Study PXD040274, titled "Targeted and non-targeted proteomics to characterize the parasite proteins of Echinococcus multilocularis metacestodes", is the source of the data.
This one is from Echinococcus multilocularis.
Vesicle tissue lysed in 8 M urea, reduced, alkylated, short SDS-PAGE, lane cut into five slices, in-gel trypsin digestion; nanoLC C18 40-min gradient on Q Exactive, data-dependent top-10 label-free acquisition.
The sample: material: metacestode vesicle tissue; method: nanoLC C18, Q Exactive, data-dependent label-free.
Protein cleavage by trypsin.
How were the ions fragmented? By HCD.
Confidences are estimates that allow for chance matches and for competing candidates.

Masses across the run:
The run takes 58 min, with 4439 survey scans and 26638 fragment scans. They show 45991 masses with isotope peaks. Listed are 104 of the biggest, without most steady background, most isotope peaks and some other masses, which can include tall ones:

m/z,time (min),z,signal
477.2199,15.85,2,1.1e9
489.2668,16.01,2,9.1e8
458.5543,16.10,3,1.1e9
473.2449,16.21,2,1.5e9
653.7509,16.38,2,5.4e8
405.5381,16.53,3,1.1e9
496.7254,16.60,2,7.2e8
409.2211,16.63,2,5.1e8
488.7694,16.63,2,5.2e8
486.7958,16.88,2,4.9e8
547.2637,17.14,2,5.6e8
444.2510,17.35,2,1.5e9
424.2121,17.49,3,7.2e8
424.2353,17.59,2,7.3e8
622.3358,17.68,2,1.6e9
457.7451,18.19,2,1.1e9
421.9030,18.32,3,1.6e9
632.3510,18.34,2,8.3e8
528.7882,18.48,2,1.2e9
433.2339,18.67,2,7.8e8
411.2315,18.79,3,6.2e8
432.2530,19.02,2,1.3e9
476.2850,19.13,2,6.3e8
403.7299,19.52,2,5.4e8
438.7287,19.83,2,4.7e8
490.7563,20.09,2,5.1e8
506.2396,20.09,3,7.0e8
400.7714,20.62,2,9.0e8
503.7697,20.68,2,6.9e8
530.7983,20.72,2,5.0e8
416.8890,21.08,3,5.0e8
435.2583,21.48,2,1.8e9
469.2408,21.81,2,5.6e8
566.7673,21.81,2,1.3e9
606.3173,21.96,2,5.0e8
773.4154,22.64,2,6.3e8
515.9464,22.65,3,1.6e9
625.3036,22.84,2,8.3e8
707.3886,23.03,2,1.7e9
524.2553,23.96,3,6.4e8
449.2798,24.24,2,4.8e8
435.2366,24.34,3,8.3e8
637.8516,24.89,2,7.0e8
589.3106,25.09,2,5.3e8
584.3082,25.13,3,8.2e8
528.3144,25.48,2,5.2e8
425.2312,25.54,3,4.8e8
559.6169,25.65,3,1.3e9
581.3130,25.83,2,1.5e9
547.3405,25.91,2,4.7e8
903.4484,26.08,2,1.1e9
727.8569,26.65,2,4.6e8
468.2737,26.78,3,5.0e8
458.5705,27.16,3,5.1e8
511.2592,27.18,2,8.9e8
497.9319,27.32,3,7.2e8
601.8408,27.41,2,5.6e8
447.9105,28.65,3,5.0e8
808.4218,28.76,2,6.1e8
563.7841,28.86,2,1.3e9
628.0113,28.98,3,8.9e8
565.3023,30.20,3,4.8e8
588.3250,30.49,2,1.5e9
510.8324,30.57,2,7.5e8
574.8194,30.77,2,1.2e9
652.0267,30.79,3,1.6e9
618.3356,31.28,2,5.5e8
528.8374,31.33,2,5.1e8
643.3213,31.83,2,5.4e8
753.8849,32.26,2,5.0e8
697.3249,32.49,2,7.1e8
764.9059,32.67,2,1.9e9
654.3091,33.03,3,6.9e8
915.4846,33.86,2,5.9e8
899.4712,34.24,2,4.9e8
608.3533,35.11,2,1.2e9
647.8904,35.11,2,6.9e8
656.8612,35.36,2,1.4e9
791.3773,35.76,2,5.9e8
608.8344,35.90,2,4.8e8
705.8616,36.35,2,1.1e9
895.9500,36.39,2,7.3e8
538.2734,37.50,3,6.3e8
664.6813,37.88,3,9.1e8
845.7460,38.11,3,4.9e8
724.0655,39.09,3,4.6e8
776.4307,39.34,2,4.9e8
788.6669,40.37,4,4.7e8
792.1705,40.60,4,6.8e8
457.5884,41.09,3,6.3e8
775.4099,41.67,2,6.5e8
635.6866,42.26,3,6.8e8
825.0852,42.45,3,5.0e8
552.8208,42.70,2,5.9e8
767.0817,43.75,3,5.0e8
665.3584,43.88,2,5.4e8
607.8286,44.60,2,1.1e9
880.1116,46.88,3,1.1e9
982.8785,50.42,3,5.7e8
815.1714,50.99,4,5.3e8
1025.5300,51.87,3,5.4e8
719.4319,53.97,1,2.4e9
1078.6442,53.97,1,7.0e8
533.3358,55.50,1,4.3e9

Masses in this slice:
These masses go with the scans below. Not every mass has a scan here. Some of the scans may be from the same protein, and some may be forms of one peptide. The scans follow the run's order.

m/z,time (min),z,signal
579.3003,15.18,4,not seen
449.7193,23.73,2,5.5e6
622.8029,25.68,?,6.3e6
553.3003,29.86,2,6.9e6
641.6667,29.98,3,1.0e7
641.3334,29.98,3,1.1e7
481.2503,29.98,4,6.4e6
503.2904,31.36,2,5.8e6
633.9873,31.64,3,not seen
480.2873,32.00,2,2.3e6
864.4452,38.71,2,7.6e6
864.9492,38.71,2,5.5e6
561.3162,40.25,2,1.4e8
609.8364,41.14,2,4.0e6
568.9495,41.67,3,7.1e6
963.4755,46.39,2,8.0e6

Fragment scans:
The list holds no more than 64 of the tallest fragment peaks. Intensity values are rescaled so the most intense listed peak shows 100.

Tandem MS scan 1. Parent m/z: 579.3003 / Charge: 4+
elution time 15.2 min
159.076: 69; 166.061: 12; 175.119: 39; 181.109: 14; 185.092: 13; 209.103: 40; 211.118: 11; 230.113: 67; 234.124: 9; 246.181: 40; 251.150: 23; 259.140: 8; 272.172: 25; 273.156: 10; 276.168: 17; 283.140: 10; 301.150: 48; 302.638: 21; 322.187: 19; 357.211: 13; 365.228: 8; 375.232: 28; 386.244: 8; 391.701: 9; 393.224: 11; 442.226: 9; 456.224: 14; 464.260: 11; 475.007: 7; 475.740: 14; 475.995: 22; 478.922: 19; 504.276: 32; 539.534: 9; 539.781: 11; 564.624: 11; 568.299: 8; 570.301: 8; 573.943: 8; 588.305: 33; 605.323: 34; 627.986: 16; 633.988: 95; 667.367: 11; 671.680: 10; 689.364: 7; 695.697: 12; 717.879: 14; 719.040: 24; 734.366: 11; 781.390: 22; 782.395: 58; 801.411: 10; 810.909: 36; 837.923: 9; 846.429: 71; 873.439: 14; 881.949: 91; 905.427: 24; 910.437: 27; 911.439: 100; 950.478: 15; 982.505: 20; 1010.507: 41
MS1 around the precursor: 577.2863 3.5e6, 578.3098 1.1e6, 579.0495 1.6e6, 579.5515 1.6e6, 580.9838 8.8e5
Potential peptides: no peptide assigned

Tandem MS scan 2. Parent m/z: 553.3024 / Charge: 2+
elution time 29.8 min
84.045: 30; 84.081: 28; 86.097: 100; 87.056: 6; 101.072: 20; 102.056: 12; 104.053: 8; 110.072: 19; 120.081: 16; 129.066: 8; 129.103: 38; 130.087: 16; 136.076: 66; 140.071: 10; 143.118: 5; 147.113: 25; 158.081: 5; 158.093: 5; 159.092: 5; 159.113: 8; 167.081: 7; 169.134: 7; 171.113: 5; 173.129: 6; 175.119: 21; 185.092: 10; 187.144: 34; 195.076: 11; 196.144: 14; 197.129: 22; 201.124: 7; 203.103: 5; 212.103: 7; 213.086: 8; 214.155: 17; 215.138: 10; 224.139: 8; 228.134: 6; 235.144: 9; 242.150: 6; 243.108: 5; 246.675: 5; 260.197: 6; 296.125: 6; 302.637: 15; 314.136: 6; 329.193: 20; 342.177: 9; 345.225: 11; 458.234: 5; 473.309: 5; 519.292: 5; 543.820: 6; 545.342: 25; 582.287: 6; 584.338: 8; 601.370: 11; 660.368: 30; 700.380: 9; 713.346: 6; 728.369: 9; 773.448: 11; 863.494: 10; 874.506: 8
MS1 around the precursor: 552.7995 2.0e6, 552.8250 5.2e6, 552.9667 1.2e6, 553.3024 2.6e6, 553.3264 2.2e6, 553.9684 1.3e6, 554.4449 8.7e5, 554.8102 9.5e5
Potential peptides:
1. ETTLDSLGIR with an M+1 precursor (90%)
Marked peaks:
84.045: 30 Imm-E-H2O; 84.081: 28 ?; 86.097: 100 Imm-L/I; 87.056: 6 ?; 101.072: 20 ?; 102.056: 12 a1; 104.053: 8 ?; 110.072: 19 ?; 120.081: 16 ?; 129.066: 8 ?; 129.103: 38 ?; 130.087: 16 ?; 136.076: 66 ?; 140.071: 10 ?; 143.118: 5 ?; 147.113: 25 ?; 158.081: 5 ?; 158.093: 5 y1-NH3; 159.092: 5 ?; 159.113: 8 ?; 167.081: 7 ?; 169.134: 7 ?; 171.113: 5 ?; 173.129: 6 ?; 175.119: 21 y1; 185.092: 10 ?; 187.144: 34 ?; 195.076: 11 ?; 196.144: 14 ?; 197.129: 22 ?; 201.124: 7 ?; 203.103: 5 a2; 212.103: 7 ?; 213.086: 8 b2-H2O; 214.155: 17 ?; 215.138: 10 ?; 224.139: 8 ?; 228.134: 6 ?; 235.144: 9 ?; 242.150: 6 ?; 243.108: 5 ?; 246.675: 5 ?; 260.197: 6 ?; 296.125: 6 ?; 302.637: 15 ?; 314.136: 6 b3-H2O; 329.193: 20 ?; 342.177: 9 ?; 345.225: 11 y3; 458.234: 5 ?; 473.309: 5 ?; 519.292: 5 ?; 543.820: 6 ?; 545.342: 25 y5; 582.287: 6 ?; 584.338: 8 ?; 601.370: 11 ?; 660.368: 30 y6; 700.380: 9 ?; 713.346: 6 ?; 728.369: 9 ?; 773.448: 11 y7; 863.494: 10 ?; 874.506: 8 y8

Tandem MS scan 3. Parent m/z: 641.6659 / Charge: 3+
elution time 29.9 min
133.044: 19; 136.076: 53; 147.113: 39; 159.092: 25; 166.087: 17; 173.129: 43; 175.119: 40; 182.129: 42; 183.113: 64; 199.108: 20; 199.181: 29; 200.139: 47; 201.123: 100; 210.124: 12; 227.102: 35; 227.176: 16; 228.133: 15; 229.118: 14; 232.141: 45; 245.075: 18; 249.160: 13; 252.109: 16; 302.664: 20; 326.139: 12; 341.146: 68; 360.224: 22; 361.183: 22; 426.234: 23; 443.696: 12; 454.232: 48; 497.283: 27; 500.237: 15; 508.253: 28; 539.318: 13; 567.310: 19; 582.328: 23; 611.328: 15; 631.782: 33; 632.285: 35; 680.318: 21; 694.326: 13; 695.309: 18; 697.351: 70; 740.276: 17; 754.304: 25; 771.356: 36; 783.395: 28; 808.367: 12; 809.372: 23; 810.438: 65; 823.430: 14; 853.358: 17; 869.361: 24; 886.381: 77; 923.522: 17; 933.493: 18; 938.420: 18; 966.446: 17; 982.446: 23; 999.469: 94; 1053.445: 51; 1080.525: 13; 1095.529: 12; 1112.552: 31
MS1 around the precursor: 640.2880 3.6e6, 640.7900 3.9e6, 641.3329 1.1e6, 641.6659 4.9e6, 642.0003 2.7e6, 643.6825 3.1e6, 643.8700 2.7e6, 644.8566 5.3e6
Potential peptides:
1. DLKPENLLLDC[Carbamidomethyl]NHNVK with an M+1 precursor (99%)
Source protein: non-specific serine/threonine protein kinase (EmuJ_000708800, A0A068Y4W9)
Marked peaks:
133.044: 19 Imm-C(cam); 136.076: 53 ?; 147.113: 39 y1; 159.092: 25 ?; 166.087: 17 ?; 173.129: 43 ?; 175.119: 40 ?; 182.129: 42 ?; 183.113: 64 ?; 199.108: 20 ?; 199.181: 29 ?; 200.139: 47 ?; 201.123: 100 a2; 210.124: 12 ?; 227.102: 35 ?; 227.176: 16 ?; 228.133: 15 ?; 229.118: 14 b2; 232.141: 45 ?; 245.075: 18 ?; 249.160: 13 ?; 252.109: 16 ?; 302.664: 20 ?; 326.139: 12 ?; 341.146: 68 int(PEN); 360.224: 22 y3; 361.183: 22 ?; 426.234: 23 ?; 443.696: 12 y7++; 454.232: 48 int(PENL); 497.283: 27 y4; 500.237: 15 y8++; 508.253: 28 ?; 539.318: 13 ?; 567.310: 19 b10-H2O++; 582.328: 23 ?; 611.328: 15 y5; 631.782: 33 ?; 632.285: 35 ?; 680.318: 21 ?; 694.326: 13 ?; 695.309: 18 ?; 697.351: 70 b6; 740.276: 17 ?; 754.304: 25 ?; 771.356: 36 y6; 783.395: 28 y13++; 808.367: 12 ?; 809.372: 23 ?; 810.438: 65 b7; 823.430: 14 ?; 853.358: 17 ?; 869.361: 24 y7-NH3; 886.381: 77 y7; 923.522: 17 b8; 933.493: 18 ?; 938.420: 18 ?; 966.446: 17 ?; 982.446: 23 y8-NH3; 999.469: 94 y8; 1053.445: 51 ?; 1080.525: 13 ?; 1095.529: 12 y9-NH3; 1112.552: 31 y9

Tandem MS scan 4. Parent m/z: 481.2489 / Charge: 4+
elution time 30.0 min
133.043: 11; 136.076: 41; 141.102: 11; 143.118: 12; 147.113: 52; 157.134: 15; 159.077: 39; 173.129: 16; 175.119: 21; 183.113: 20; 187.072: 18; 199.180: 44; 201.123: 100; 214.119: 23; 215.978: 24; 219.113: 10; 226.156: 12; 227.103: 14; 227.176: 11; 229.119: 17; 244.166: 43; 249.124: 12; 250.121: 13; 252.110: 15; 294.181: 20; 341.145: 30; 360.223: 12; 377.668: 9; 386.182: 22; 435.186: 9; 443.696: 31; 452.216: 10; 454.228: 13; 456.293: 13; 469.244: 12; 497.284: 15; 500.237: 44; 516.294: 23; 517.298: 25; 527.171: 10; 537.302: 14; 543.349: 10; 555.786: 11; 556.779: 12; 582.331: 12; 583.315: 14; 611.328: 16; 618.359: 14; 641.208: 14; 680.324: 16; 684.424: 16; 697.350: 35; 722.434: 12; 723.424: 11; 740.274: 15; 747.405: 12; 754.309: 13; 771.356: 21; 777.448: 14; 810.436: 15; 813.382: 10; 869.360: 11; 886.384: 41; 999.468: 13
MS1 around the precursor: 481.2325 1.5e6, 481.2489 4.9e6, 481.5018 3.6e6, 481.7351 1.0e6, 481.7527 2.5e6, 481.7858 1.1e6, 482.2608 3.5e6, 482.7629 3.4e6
Potential peptides:
1. DLKPENLLLDC[Carbamidomethyl]NHNVK (99%)
Source protein: non-specific serine/threonine protein kinase (EmuJ_000708800, A0A068Y4W9)
Marked peaks:
133.043: 11 Imm-C(cam); 136.076: 41 ?; 141.102: 11 ?; 143.118: 12 ?; 147.113: 52 y1; 157.134: 15 ?; 159.077: 39 ?; 173.129: 16 ?; 175.119: 21 ?; 183.113: 20 ?; 187.072: 18 ?; 199.180: 44 int(LL-CO); 201.123: 100 a2; 214.119: 23 int(NV); 215.978: 24 ?; 219.113: 10 ?; 226.156: 12 int(KP); 227.103: 14 int(PE); 227.176: 11 int(LL); 229.119: 17 b2; 244.166: 43 ?; 249.124: 12 ?; 250.121: 13 ?; 252.110: 15 int(NH); 294.181: 20 ?; 341.145: 30 int(PEN); 360.223: 12 y3; 377.668: 9 y6-NH3++; 386.182: 22 y6++; 435.186: 9 y7-NH3++; 443.696: 31 y7++; 452.216: 10 ?; 454.228: 13 int(PENL); 456.293: 13 ?; 469.244: 12 int(KPEN); 497.284: 15 y4; 500.237: 44 y8++; 516.294: 23 ?; 517.298: 25 ?; 527.171: 10 ?; 537.302: 14 ?; 543.349: 10 ?; 555.786: 11 ?; 556.779: 12 y9++; 582.331: 12 ?; 583.315: 14 b5; 611.328: 16 y5; 618.359: 14 ?; 641.208: 14 ?; 680.324: 16 b6-NH3; 684.424: 16 ?; 697.350: 35 b6; 722.434: 12 ?; 723.424: 11 ?; 740.274: 15 ?; 747.405: 12 ?; 754.309: 13 ?; 771.356: 21 y6; 777.448: 14 ?; 810.436: 15 b7; 813.382: 10 ?; 869.360: 11 y7-NH3; 886.384: 41 y7; 999.468: 13 y8

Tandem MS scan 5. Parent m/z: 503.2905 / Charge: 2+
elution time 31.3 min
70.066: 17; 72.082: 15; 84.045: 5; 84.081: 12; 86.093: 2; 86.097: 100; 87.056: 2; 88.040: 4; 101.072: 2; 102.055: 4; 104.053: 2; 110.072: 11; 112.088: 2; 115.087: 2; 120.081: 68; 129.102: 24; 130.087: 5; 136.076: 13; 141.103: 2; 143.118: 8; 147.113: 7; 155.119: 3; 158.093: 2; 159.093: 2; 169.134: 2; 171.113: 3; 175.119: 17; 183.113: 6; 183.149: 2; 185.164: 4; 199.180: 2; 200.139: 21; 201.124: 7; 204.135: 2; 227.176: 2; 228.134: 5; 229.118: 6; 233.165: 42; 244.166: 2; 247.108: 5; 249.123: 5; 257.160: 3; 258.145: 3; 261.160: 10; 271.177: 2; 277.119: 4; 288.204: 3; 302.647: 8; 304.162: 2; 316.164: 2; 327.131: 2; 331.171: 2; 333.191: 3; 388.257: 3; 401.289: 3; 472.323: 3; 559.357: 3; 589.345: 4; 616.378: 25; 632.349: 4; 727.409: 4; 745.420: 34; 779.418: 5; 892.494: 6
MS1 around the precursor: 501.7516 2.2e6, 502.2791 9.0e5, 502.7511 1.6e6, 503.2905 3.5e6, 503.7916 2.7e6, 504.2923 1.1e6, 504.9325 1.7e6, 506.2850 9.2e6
Potential peptides:
1. LFEGSALLR (99%)
Source protein: Small ribosomal subunit protein uS4 (EmuJ_000430500, A0A068XXD6)
Marked peaks:
70.066: 17 ?; 72.082: 15 ?; 84.045: 5 Imm-E-H2O; 84.081: 12 ?; 86.093: 2 ?; 86.097: 100 Imm-L/I; 87.056: 2 ?; 88.040: 4 ?; 101.072: 2 ?; 102.055: 4 Imm-E; 104.053: 2 ?; 110.072: 11 ?; 112.088: 2 Imm-R-NH3; 115.087: 2 ?; 120.081: 68 Imm-F; 129.102: 24 ?; 130.087: 5 ?; 136.076: 13 ?; 141.103: 2 ?; 143.118: 8 ?; 147.113: 7 ?; 155.119: 3 ?; 158.093: 2 y1-NH3; 159.093: 2 ?; 169.134: 2 ?; 171.113: 3 ?; 175.119: 17 y1; 183.113: 6 ?; 183.149: 2 ?; 185.164: 4 ?; 199.180: 2 int(LL-CO); 200.139: 21 ?; 201.124: 7 ?; 204.135: 2 ?; 227.176: 2 int(LL); 228.134: 5 ?; 229.118: 6 ?; 233.165: 42 a2; 244.166: 2 ?; 247.108: 5 ?; 249.123: 5 int(FE-CO); 257.160: 3 ?; 258.145: 3 ?; 261.160: 10 b2; 271.177: 2 y2-NH3; 277.119: 4 int(FE); 288.204: 3 y2; 302.647: 8 ?; 304.162: 2 ?; 316.164: 2 ?; 327.131: 2 ?; 331.171: 2 ?; 333.191: 3 ?; 388.257: 3 ?; 401.289: 3 y3; 472.323: 3 y4; 559.357: 3 y5; 589.345: 4 ?; 616.378: 25 y6; 632.349: 4 ?; 727.409: 4 y7-H2O; 745.420: 34 y7; 779.418: 5 ?; 892.494: 6 y8

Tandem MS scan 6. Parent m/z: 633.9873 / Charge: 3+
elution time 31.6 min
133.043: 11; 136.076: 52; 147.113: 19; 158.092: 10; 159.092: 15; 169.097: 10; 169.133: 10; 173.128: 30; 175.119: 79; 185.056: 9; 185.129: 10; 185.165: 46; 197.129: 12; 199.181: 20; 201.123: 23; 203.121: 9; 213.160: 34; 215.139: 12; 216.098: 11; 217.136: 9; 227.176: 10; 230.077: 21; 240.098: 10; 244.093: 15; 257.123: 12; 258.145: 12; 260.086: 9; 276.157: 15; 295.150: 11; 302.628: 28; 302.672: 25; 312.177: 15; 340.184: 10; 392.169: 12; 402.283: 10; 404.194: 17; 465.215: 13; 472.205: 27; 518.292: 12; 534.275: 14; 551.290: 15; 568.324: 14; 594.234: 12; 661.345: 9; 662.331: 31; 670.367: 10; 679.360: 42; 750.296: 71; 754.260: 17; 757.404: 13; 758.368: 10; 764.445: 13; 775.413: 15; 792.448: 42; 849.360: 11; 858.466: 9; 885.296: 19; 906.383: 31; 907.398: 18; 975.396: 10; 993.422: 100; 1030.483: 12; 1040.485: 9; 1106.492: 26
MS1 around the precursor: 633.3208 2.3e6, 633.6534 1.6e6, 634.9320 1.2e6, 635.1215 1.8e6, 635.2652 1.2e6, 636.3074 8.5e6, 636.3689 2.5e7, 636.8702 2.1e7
Potential peptides:
1. KFFQQIISGVDYC[Carbamidomethyl]HR with an M+2 precursor (99%)
Source protein: non-specific serine/threonine protein kinase (EmuJ_000708800, A0A068Y4W9)
Marked peaks:
133.043: 11 Imm-C(cam); 136.076: 52 Imm-Y; 147.113: 19 ?; 158.092: 10 y1-NH3; 159.092: 15 ?; 169.097: 10 ?; 169.133: 10 ?; 173.128: 30 int(IS-CO); 175.119: 79 y1; 185.056: 9 ?; 185.129: 10 ?; 185.165: 46 ?; 197.129: 12 ?; 199.181: 20 int(II-CO); 201.123: 23 int(IS); 203.121: 9 b3-H2O++; 213.160: 34 ?; 215.139: 12 ?; 216.098: 11 ?; 217.136: 9 ?; 227.176: 10 int(II); 230.077: 21 ?; 240.098: 10 ?; 244.093: 15 ?; 257.123: 12 int(QQ); 258.145: 12 int(ISG); 260.086: 9 ?; 276.157: 15 b4++; 295.150: 11 y2-NH3; 302.628: 28 ?; 302.672: 25 ?; 312.177: 15 y2; 340.184: 10 b5++; 392.169: 12 ?; 402.283: 10 ?; 404.194: 17 int(FQQ); 465.215: 13 ?; 472.205: 27 y3; 518.292: 12 ?; 534.275: 14 b4-NH3; 551.290: 15 b4; 568.324: 14 ?; 594.234: 12 ?; 661.345: 9 b5-H2O; 662.331: 31 b5-NH3; 670.367: 10 ?; 679.360: 42 b5; 750.296: 71 y5; 754.260: 17 ?; 757.404: 13 ?; 758.368: 10 ?; 764.445: 13 a6; 775.413: 15 b6-NH3; 792.448: 42 b6; 849.360: 11 y6; 858.466: 9 ?; 885.296: 19 ?; 906.383: 31 y7; 907.398: 18 ?; 975.396: 10 y8-H2O; 993.422: 100 y8; 1030.483: 12 ?; 1040.485: 9 ?; 1106.492: 26 y9

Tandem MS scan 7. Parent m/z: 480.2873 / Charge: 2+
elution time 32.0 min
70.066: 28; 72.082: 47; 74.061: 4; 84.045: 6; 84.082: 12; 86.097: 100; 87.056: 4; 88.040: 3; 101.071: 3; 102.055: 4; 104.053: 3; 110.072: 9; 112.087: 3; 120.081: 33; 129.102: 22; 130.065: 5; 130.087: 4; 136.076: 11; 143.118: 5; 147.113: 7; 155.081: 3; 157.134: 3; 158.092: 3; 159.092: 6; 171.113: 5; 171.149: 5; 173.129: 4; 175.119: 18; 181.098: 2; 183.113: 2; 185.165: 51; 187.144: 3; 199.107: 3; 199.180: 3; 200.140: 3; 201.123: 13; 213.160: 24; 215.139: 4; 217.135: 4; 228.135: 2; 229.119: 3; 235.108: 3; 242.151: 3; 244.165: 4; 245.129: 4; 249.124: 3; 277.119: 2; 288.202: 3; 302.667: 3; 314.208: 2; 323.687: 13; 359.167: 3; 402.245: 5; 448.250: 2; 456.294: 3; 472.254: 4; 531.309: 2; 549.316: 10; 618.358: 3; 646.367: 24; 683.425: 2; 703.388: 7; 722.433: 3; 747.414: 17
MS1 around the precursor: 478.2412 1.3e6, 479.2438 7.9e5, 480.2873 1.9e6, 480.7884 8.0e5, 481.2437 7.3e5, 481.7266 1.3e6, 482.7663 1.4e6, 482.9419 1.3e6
Potential peptides:
1. VITPFNIR (99%)
Source protein: non-specific serine/threonine protein kinase (EmuJ_000708800, A0A068Y4W9)
Marked peaks:
70.066: 28 Imm-P; 72.082: 47 Imm-V; 74.061: 4 Imm-T; 84.045: 6 ?; 84.082: 12 ?; 86.097: 100 Imm-L/I; 87.056: 4 Imm-N; 88.040: 3 ?; 101.071: 3 ?; 102.055: 4 ?; 104.053: 3 ?; 110.072: 9 ?; 112.087: 3 Imm-R-NH3; 120.081: 33 Imm-F; 129.102: 22 ?; 130.065: 5 ?; 130.087: 4 ?; 136.076: 11 ?; 143.118: 5 ?; 147.113: 7 ?; 155.081: 3 ?; 157.134: 3 ?; 158.092: 3 y1-NH3; 159.092: 6 ?; 171.113: 5 int(TP-CO); 171.149: 5 ?; 173.129: 4 ?; 175.119: 18 y1; 181.098: 2 int(TP-H2O); 183.113: 2 ?; 185.165: 51 a2; 187.144: 3 int(IT-CO); 199.107: 3 int(TP); 199.180: 3 ?; 200.140: 3 int(NI-CO); 201.123: 13 ?; 213.160: 24 b2; 215.139: 4 int(IT); 217.135: 4 int(PF-CO); 228.135: 2 int(NI); 229.119: 3 ?; 235.108: 3 ?; 242.151: 3 ?; 244.165: 4 ?; 245.129: 4 int(PF); 249.124: 3 ?; 277.119: 2 ?; 288.202: 3 y2; 302.667: 3 ?; 314.208: 2 b3; 323.687: 13 y5++; 359.167: 3 ?; 402.245: 5 y3; 448.250: 2 ?; 456.294: 3 ?; 472.254: 4 int(PFNI); 531.309: 2 ?; 549.316: 10 y4; 618.358: 3 ?; 646.367: 24 y5; 683.425: 2 ?; 703.388: 7 ?; 722.433: 3 ?; 747.414: 17 y6

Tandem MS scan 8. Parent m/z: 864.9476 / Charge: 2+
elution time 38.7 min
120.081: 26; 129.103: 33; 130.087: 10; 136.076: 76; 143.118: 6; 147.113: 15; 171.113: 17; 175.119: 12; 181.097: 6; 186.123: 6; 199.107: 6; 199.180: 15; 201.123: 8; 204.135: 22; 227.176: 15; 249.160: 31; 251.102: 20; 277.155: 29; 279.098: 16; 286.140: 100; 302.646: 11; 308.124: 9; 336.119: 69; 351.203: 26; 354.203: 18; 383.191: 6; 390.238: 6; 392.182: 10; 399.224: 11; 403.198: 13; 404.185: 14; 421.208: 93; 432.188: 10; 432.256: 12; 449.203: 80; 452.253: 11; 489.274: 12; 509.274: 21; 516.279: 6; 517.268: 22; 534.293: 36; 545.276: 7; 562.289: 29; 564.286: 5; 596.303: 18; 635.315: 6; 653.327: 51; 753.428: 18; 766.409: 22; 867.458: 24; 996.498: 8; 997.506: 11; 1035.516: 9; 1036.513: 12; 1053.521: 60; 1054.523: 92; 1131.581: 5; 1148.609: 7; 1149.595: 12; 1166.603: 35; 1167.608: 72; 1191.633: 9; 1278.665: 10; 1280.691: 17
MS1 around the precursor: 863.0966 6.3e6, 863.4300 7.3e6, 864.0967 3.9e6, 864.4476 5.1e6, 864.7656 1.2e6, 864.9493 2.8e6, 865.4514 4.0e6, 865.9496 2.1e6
Potential peptides:
1. IGDYIIGETLGSGTFGK with an M+1 precursor (99%)
Source protein: non-specific serine/threonine protein kinase (EmuJ_000708800, A0A068Y4W9)
Marked peaks:
120.081: 26 Imm-F; 129.103: 33 y1-H2O; 130.087: 10 y1-NH3; 136.076: 76 Imm-Y; 143.118: 6 a2; 147.113: 15 y1; 171.113: 17 b2; 175.119: 12 ?; 181.097: 6 ?; 186.123: 6 y2-H2O; 199.107: 6 ?; 199.180: 15 int(II-CO); 201.123: 8 ?; 204.135: 22 y2; 227.176: 15 int(II); 249.160: 31 int(YI-CO); 251.102: 20 int(DY-CO); 277.155: 29 int(YI); 279.098: 16 int(DY); 286.140: 100 b3; 302.646: 11 ?; 308.124: 9 ?; 336.119: 69 int(GDY); 351.203: 26 y3; 354.203: 18 ?; 383.191: 6 ?; 390.238: 6 int(YII); 392.182: 10 int(DYI); 399.224: 11 ?; 403.198: 13 ?; 404.185: 14 ?; 421.208: 93 a4; 432.188: 10 ?; 432.256: 12 ?; 449.203: 80 b4; 452.253: 11 y4; 489.274: 12 ?; 509.274: 21 y5; 516.279: 6 ?; 517.268: 22 ?; 534.293: 36 a5; 545.276: 7 ?; 562.289: 29 b5; 564.286: 5 ?; 596.303: 18 y6; 635.315: 6 y7-H2O; 653.327: 51 y7; 753.428: 18 ?; 766.409: 22 y8; 867.458: 24 y9; 996.498: 8 y10; 997.506: 11 y10 isotope; 1035.516: 9 y11-H2O; 1036.513: 12 y11-H2O isotope; 1053.521: 60 y11; 1054.523: 92 y11 isotope; 1131.581: 5 ?; 1148.609: 7 ?; 1149.595: 12 ?; 1166.603: 35 y12; 1167.608: 72 y12 isotope; 1191.633: 9 ?; 1278.665: 10 ?; 1280.691: 17 ?

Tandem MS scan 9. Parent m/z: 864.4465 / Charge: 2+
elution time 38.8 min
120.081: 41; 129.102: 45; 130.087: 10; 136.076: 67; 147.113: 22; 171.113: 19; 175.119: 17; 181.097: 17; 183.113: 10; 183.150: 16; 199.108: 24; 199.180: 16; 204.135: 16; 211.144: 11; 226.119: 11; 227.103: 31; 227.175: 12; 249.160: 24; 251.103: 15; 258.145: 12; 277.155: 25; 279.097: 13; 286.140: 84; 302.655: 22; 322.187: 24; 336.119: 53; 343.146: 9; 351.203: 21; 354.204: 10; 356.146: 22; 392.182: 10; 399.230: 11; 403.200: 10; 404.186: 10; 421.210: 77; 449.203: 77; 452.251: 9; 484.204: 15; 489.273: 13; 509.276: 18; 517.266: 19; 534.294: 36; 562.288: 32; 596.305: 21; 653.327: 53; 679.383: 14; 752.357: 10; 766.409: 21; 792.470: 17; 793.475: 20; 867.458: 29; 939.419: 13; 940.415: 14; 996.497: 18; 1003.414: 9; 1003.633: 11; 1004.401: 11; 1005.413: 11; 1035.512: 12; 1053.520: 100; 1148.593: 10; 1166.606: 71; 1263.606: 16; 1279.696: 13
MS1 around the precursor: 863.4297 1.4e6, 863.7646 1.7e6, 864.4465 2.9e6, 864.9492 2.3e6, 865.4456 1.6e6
Potential peptides:
1. IGDYIIGETLGSGTFGK (99%)
Source protein: non-specific serine/threonine protein kinase (EmuJ_000708800, A0A068Y4W9)
Marked peaks:
120.081: 41 Imm-F; 129.102: 45 y1-H2O; 130.087: 10 y1-NH3; 136.076: 67 Imm-Y; 147.113: 22 y1; 171.113: 19 b2; 175.119: 17 ?; 181.097: 17 ?; 183.113: 10 ?; 183.150: 16 ?; 199.108: 24 ?; 199.180: 16 int(II-CO); 204.135: 16 y2; 211.144: 11 ?; 226.119: 11 ?; 227.103: 31 ?; 227.175: 12 int(II); 249.160: 24 int(YI-CO); 251.103: 15 int(DY-CO); 258.145: 12 a3; 277.155: 25 int(YI); 279.097: 13 int(DY); 286.140: 84 b3; 302.655: 22 ?; 322.187: 24 ?; 336.119: 53 int(GDY); 343.146: 9 ?; 351.203: 21 y3; 354.204: 10 ?; 356.146: 22 ?; 392.182: 10 int(DYI); 399.230: 11 ?; 403.200: 10 ?; 404.186: 10 ?; 421.210: 77 a4; 449.203: 77 b4; 452.251: 9 y4; 484.204: 15 ?; 489.273: 13 ?; 509.276: 18 y5; 517.266: 19 ?; 534.294: 36 a5; 562.288: 32 b5; 596.305: 21 y6; 653.327: 53 y7; 679.383: 14 ?; 752.357: 10 ?; 766.409: 21 y8; 792.470: 17 ?; 793.475: 20 ?; 867.458: 29 y9; 939.419: 13 ?; 940.415: 14 ?; 996.497: 18 y10; 1003.414: 9 ?; 1003.633: 11 ?; 1004.401: 11 ?; 1005.413: 11 ?; 1035.512: 12 y11-H2O; 1053.520: 100 y11; 1148.593: 10 y12-H2O; 1166.606: 71 y12; 1263.606: 16 ?; 1279.696: 13 y13

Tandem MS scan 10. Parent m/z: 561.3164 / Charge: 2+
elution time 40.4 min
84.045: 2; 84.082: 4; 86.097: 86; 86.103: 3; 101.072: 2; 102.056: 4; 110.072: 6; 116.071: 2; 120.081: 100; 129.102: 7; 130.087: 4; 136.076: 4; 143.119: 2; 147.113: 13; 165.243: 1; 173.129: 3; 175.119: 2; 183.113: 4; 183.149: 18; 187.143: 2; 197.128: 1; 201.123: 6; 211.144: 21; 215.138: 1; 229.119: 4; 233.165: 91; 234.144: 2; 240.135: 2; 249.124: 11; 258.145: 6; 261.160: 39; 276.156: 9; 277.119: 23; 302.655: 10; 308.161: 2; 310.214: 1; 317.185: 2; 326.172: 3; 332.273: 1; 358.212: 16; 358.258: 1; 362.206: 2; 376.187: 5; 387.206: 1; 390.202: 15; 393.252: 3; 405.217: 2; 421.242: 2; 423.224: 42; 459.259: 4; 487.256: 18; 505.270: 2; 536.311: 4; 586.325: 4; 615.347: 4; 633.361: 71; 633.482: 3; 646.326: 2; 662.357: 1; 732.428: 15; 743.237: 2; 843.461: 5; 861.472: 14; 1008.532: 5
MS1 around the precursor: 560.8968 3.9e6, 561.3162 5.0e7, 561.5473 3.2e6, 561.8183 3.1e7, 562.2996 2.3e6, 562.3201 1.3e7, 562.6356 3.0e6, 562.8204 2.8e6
Potential peptides:
1. FLPEVFELK (65%)
2. FLPEVFLEK (30%)
The order of two neighbouring residues is in doubt.
Source protein: Rhodopsin orphan GPCR (EmuJ_000884900, A0A068Y8V4), if the peptide is right
Marked peaks for the first candidate:
84.045: 2 Imm-E-H2O; 84.082: 4 Imm-K-NH3; 86.097: 86 Imm-L/I; 86.103: 3 ?; 101.072: 2 ?; 102.056: 4 Imm-E; 110.072: 6 ?; 116.071: 2 ?; 120.081: 100 Imm-F; 129.102: 7 y1-H2O; 130.087: 4 y1-NH3; 136.076: 4 ?; 143.119: 2 ?; 147.113: 13 y1; 165.243: 1 ?; 173.129: 3 ?; 175.119: 2 ?; 183.113: 4 ?; 183.149: 18 int(LP-CO); 187.143: 2 ?; 197.128: 1 ?; 201.123: 6 int(EV-CO); 211.144: 21 int(LP); 215.138: 1 ?; 229.119: 4 int(EV); 233.165: 91 a2; 234.144: 2 ?; 240.135: 2 ?; 249.124: 11 int(FE-CO); 258.145: 6 ?; 261.160: 39 b2; 276.156: 9 ?; 277.119: 23 int(FE); 302.655: 10 ?; 308.161: 2 int(PEV-H2O); 310.214: 1 ?; 317.185: 2 ?; 326.172: 3 int(PEV); 332.273: 1 ?; 358.212: 16 b3; 358.258: 1 ?; 362.206: 2 ?; 376.187: 5 int(EVF); 387.206: 1 ?; 390.202: 15 int(FEL); 393.252: 3 ?; 405.217: 2 ?; 421.242: 2 ?; 423.224: 42 ?; 459.259: 4 a4; 487.256: 18 b4; 505.270: 2 ?; 536.311: 4 y4; 586.325: 4 b5; 615.347: 4 ?; 633.361: 71 ?; 633.482: 3 ?; 646.326: 2 ?; 662.357: 1 ?; 732.428: 15 ?; 743.237: 2 ?; 843.461: 5 y7-H2O; 861.472: 14 y7; 1008.532: 5 ?

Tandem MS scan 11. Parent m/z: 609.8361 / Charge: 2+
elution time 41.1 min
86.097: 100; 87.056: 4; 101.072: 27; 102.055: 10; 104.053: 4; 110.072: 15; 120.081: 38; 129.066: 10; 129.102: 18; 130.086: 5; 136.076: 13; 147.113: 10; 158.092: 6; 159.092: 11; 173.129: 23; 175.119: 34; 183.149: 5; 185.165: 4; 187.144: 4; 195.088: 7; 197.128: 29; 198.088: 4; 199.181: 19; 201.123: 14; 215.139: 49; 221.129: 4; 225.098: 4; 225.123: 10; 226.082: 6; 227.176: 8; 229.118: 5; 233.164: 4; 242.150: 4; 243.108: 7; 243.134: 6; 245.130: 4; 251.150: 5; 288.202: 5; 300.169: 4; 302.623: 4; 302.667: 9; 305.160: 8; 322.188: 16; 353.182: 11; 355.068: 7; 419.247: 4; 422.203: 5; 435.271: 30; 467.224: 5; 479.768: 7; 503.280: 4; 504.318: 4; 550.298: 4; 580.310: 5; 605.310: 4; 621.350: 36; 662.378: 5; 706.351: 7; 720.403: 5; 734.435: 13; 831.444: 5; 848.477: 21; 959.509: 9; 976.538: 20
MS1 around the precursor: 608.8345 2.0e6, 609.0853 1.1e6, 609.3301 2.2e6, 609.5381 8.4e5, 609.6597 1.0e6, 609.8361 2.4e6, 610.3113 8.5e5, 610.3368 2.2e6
Potential peptides:
1. EIQNLWLFR (99%)
Source protein: non-specific serine/threonine protein kinase (EmuJ_000708800, A0A068Y4W9)
Marked peaks:
86.097: 100 Imm-L/I; 87.056: 4 Imm-N; 101.072: 27 Imm-Q; 102.055: 10 a1; 104.053: 4 ?; 110.072: 15 ?; 120.081: 38 Imm-F; 129.066: 10 ?; 129.102: 18 ?; 130.086: 5 ?; 136.076: 13 ?; 147.113: 10 ?; 158.092: 6 y1-NH3; 159.092: 11 Imm-W; 173.129: 23 ?; 175.119: 34 y1; 183.149: 5 ?; 185.165: 4 ?; 187.144: 4 ?; 195.088: 7 ?; 197.128: 29 ?; 198.088: 4 ?; 199.181: 19 ?; 201.123: 14 ?; 215.139: 49 a2; 221.129: 4 ?; 225.098: 4 ?; 225.123: 10 b2-H2O; 226.082: 6 ?; 227.176: 8 ?; 229.118: 5 ?; 233.164: 4 ?; 242.150: 4 int(IQ); 243.108: 7 int(QN); 243.134: 6 b2; 245.130: 4 ?; 251.150: 5 ?; 288.202: 5 ?; 300.169: 4 int(LW); 302.623: 4 ?; 302.667: 9 y4-NH3++; 305.160: 8 y2-NH3; 322.188: 16 y2; 353.182: 11 b3-H2O; 355.068: 7 ?; 419.247: 4 ?; 422.203: 5 ?; 435.271: 30 y3; 467.224: 5 b4-H2O; 479.768: 7 ?; 503.280: 4 ?; 504.318: 4 ?; 550.298: 4 ?; 580.310: 5 b5-H2O; 605.310: 4 ?; 621.350: 36 y4; 662.378: 5 ?; 706.351: 7 ?; 720.403: 5 ?; 734.435: 13 y5; 831.444: 5 y6-NH3; 848.477: 21 y6; 959.509: 9 y7-NH3; 976.538: 20 y7

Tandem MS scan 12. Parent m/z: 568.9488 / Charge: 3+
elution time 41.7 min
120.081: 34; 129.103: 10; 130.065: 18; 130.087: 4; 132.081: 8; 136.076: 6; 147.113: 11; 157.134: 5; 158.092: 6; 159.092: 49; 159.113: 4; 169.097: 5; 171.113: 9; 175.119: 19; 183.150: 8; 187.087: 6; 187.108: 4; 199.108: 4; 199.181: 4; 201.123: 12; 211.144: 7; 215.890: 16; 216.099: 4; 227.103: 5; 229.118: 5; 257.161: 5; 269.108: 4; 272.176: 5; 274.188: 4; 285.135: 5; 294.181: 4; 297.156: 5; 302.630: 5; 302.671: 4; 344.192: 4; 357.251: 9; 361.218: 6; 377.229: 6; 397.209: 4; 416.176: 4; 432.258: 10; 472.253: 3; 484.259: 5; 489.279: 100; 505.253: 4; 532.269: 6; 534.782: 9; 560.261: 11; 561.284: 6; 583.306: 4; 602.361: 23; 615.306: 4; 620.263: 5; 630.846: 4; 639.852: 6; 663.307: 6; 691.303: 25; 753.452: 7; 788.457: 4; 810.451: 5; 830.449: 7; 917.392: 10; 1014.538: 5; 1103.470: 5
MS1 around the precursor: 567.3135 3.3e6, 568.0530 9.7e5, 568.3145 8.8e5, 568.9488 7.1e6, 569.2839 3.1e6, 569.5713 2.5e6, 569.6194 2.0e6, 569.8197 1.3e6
Potential peptides:
1. AGFFHMPEWLGASVR (99%)
Source protein: non-specific serine/threonine protein kinase (EmuJ_000708800, A0A068Y4W9)
Marked peaks:
120.081: 34 Imm-F; 129.103: 10 ?; 130.065: 18 ?; 130.087: 4 ?; 132.081: 8 ?; 136.076: 6 ?; 147.113: 11 ?; 157.134: 5 ?; 158.092: 6 y1-NH3; 159.092: 49 Imm-W; 159.113: 4 int(SV-CO); 169.097: 5 int(SV-H2O); 171.113: 9 int(LG); 175.119: 19 y1; 183.150: 8 ?; 187.087: 6 ?; 187.108: 4 int(SV); 199.108: 4 int(PE-CO); 199.181: 4 ?; 201.123: 12 ?; 211.144: 7 ?; 215.890: 16 ?; 216.099: 4 int(GAS); 227.103: 5 int(PE); 229.118: 5 ?; 257.161: 5 y2-NH3; 269.108: 4 int(HM); 272.176: 5 ?; 274.188: 4 y2; 285.135: 5 int(FH); 294.181: 4 ?; 297.156: 5 ?; 302.630: 5 ?; 302.671: 4 ?; 344.192: 4 y3-NH3; 357.251: 9 ?; 361.218: 6 y3; 377.229: 6 ?; 397.209: 4 ?; 416.176: 4 int(FHM); 432.258: 10 y4; 472.253: 3 y5-NH3; 484.259: 5 ?; 489.279: 100 y5; 505.253: 4 ?; 532.269: 6 a5; 534.782: 9 ?; 560.261: 11 b5; 561.284: 6 ?; 583.306: 4 ?; 602.361: 23 y6; 615.306: 4 ?; 620.263: 5 ?; 630.846: 4 ?; 639.852: 6 ?; 663.307: 6 a6; 691.303: 25 b6; 753.452: 7 ?; 788.457: 4 ?; 810.451: 5 ?; 830.449: 7 ?; 917.392: 10 b8; 1014.538: 5 y9; 1103.470: 5 b9

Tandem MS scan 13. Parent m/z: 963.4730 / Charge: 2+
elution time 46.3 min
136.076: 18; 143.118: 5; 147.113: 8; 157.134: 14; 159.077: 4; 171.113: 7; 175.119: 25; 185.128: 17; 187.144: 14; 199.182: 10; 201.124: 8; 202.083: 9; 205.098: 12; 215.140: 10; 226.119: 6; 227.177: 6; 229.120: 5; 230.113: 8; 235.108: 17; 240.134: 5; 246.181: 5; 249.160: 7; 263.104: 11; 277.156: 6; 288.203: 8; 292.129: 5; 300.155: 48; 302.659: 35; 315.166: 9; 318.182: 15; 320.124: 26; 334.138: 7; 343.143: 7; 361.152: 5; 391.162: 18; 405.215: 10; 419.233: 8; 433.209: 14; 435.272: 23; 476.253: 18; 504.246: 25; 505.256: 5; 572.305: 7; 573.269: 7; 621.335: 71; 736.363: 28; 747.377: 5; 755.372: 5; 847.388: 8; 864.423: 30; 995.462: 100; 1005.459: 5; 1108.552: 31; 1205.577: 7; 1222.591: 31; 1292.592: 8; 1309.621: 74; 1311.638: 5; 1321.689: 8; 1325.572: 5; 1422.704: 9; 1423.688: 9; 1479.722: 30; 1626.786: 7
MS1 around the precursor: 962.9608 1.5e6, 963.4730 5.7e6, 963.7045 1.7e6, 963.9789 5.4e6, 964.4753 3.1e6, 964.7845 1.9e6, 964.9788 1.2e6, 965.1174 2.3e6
Potential peptides:
1. IADFGLSNIMQDGEFLR (99%)
Source protein: non-specific serine/threonine protein kinase (EmuJ_000708800, A0A068Y4W9)
Marked peaks:
136.076: 18 ?; 143.118: 5 int(GL-CO); 147.113: 8 ?; 157.134: 14 a2; 159.077: 4 ?; 171.113: 7 int(GL); 175.119: 25 y1; 185.128: 17 b2; 187.144: 14 ?; 199.182: 10 ?; 201.124: 8 int(LS); 202.083: 9 int(SN); 205.098: 12 int(FG); 215.140: 10 ?; 226.119: 6 ?; 227.177: 6 ?; 229.120: 5 ?; 230.113: 8 ?; 235.108: 17 int(DF-CO); 240.134: 5 ?; 246.181: 5 ?; 249.160: 7 ?; 263.104: 11 int(DF); 277.156: 6 ?; 288.203: 8 y2; 292.129: 5 ?; 300.155: 48 b3; 302.659: 35 ?; 315.166: 9 int(LSN); 318.182: 15 int(FGL); 320.124: 26 int(DFG); 334.138: 7 int(ADF); 343.143: 7 ?; 361.152: 5 ?; 391.162: 18 int(ADFG); 405.215: 10 int(FGLS); 419.233: 8 ?; 433.209: 14 int(DFGL); 435.272: 23 y3; 476.253: 18 a5; 504.246: 25 b5; 505.256: 5 ?; 572.305: 7 ?; 573.269: 7 ?; 621.335: 71 y5; 736.363: 28 y6; 747.377: 5 ?; 755.372: 5 ?; 847.388: 8 y7-NH3; 864.423: 30 y7; 995.462: 100 y8; 1005.459: 5 ?; 1108.552: 31 y9; 1205.577: 7 ?; 1222.591: 31 y10; 1292.592: 8 y11-NH3; 1309.621: 74 y11; 1311.638: 5 ?; 1321.689: 8 ?; 1325.572: 5 ?; 1422.704: 9 y12; 1423.688: 9 ?; 1479.722: 30 y13; 1626.786: 7 y14

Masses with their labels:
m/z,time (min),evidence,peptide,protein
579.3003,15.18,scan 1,no label,-
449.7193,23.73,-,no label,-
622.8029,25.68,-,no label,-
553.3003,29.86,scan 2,ETTLDSLGIR with an M+1 precursor,-
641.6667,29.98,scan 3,DLKPENLLLDC[Carbamidomethyl]NHNVK with an M+1 precursor,non-specific serine/threonine protein kinase (A0A068Y4W9)
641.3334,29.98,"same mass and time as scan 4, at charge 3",DLKPENLLLDC[Carbamidomethyl]NHNVK,non-specific serine/threonine protein kinase (A0A068Y4W9)
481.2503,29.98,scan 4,DLKPENLLLDC[Carbamidomethyl]NHNVK,non-specific serine/threonine protein kinase (A0A068Y4W9)
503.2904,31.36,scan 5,LFEGSALLR,Small ribosomal subunit protein uS4 (A0A068XXD6)
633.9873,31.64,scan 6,KFFQQIISGVDYC[Carbamidomethyl]HR with an M+2 precursor,non-specific serine/threonine protein kinase (A0A068Y4W9)
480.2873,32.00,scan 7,VITPFNIR,non-specific serine/threonine protein kinase (A0A068Y4W9)
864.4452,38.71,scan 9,IGDYIIGETLGSGTFGK,non-specific serine/threonine protein kinase (A0A068Y4W9)
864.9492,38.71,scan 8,IGDYIIGETLGSGTFGK with an M+1 precursor,non-specific serine/threonine protein kinase (A0A068Y4W9)
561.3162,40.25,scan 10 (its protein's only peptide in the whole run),FLPEVFELK (uncertain),"Rhodopsin orphan GPCR (A0A068Y8V4), if the peptide is right (rests on one peptide)"
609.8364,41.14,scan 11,EIQNLWLFR,non-specific serine/threonine protein kinase (A0A068Y4W9)
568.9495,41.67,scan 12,AGFFHMPEWLGASVR,non-specific serine/threonine protein kinase (A0A068Y4W9)
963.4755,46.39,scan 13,IADFGLSNIMQDGEFLR,non-specific serine/threonine protein kinase (A0A068Y4W9)

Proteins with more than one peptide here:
- Scans 3, 4, 6, 7, 8, 9, 11, 12 and 13: 7 peptides of non-specific serine/threonine protein kinase (EmuJ_000708800, A0A068Y4W9). These scans cover residues 17-33, 68-76, 122-136, 143-175, 232-246 and 507-514 of its 653 residues.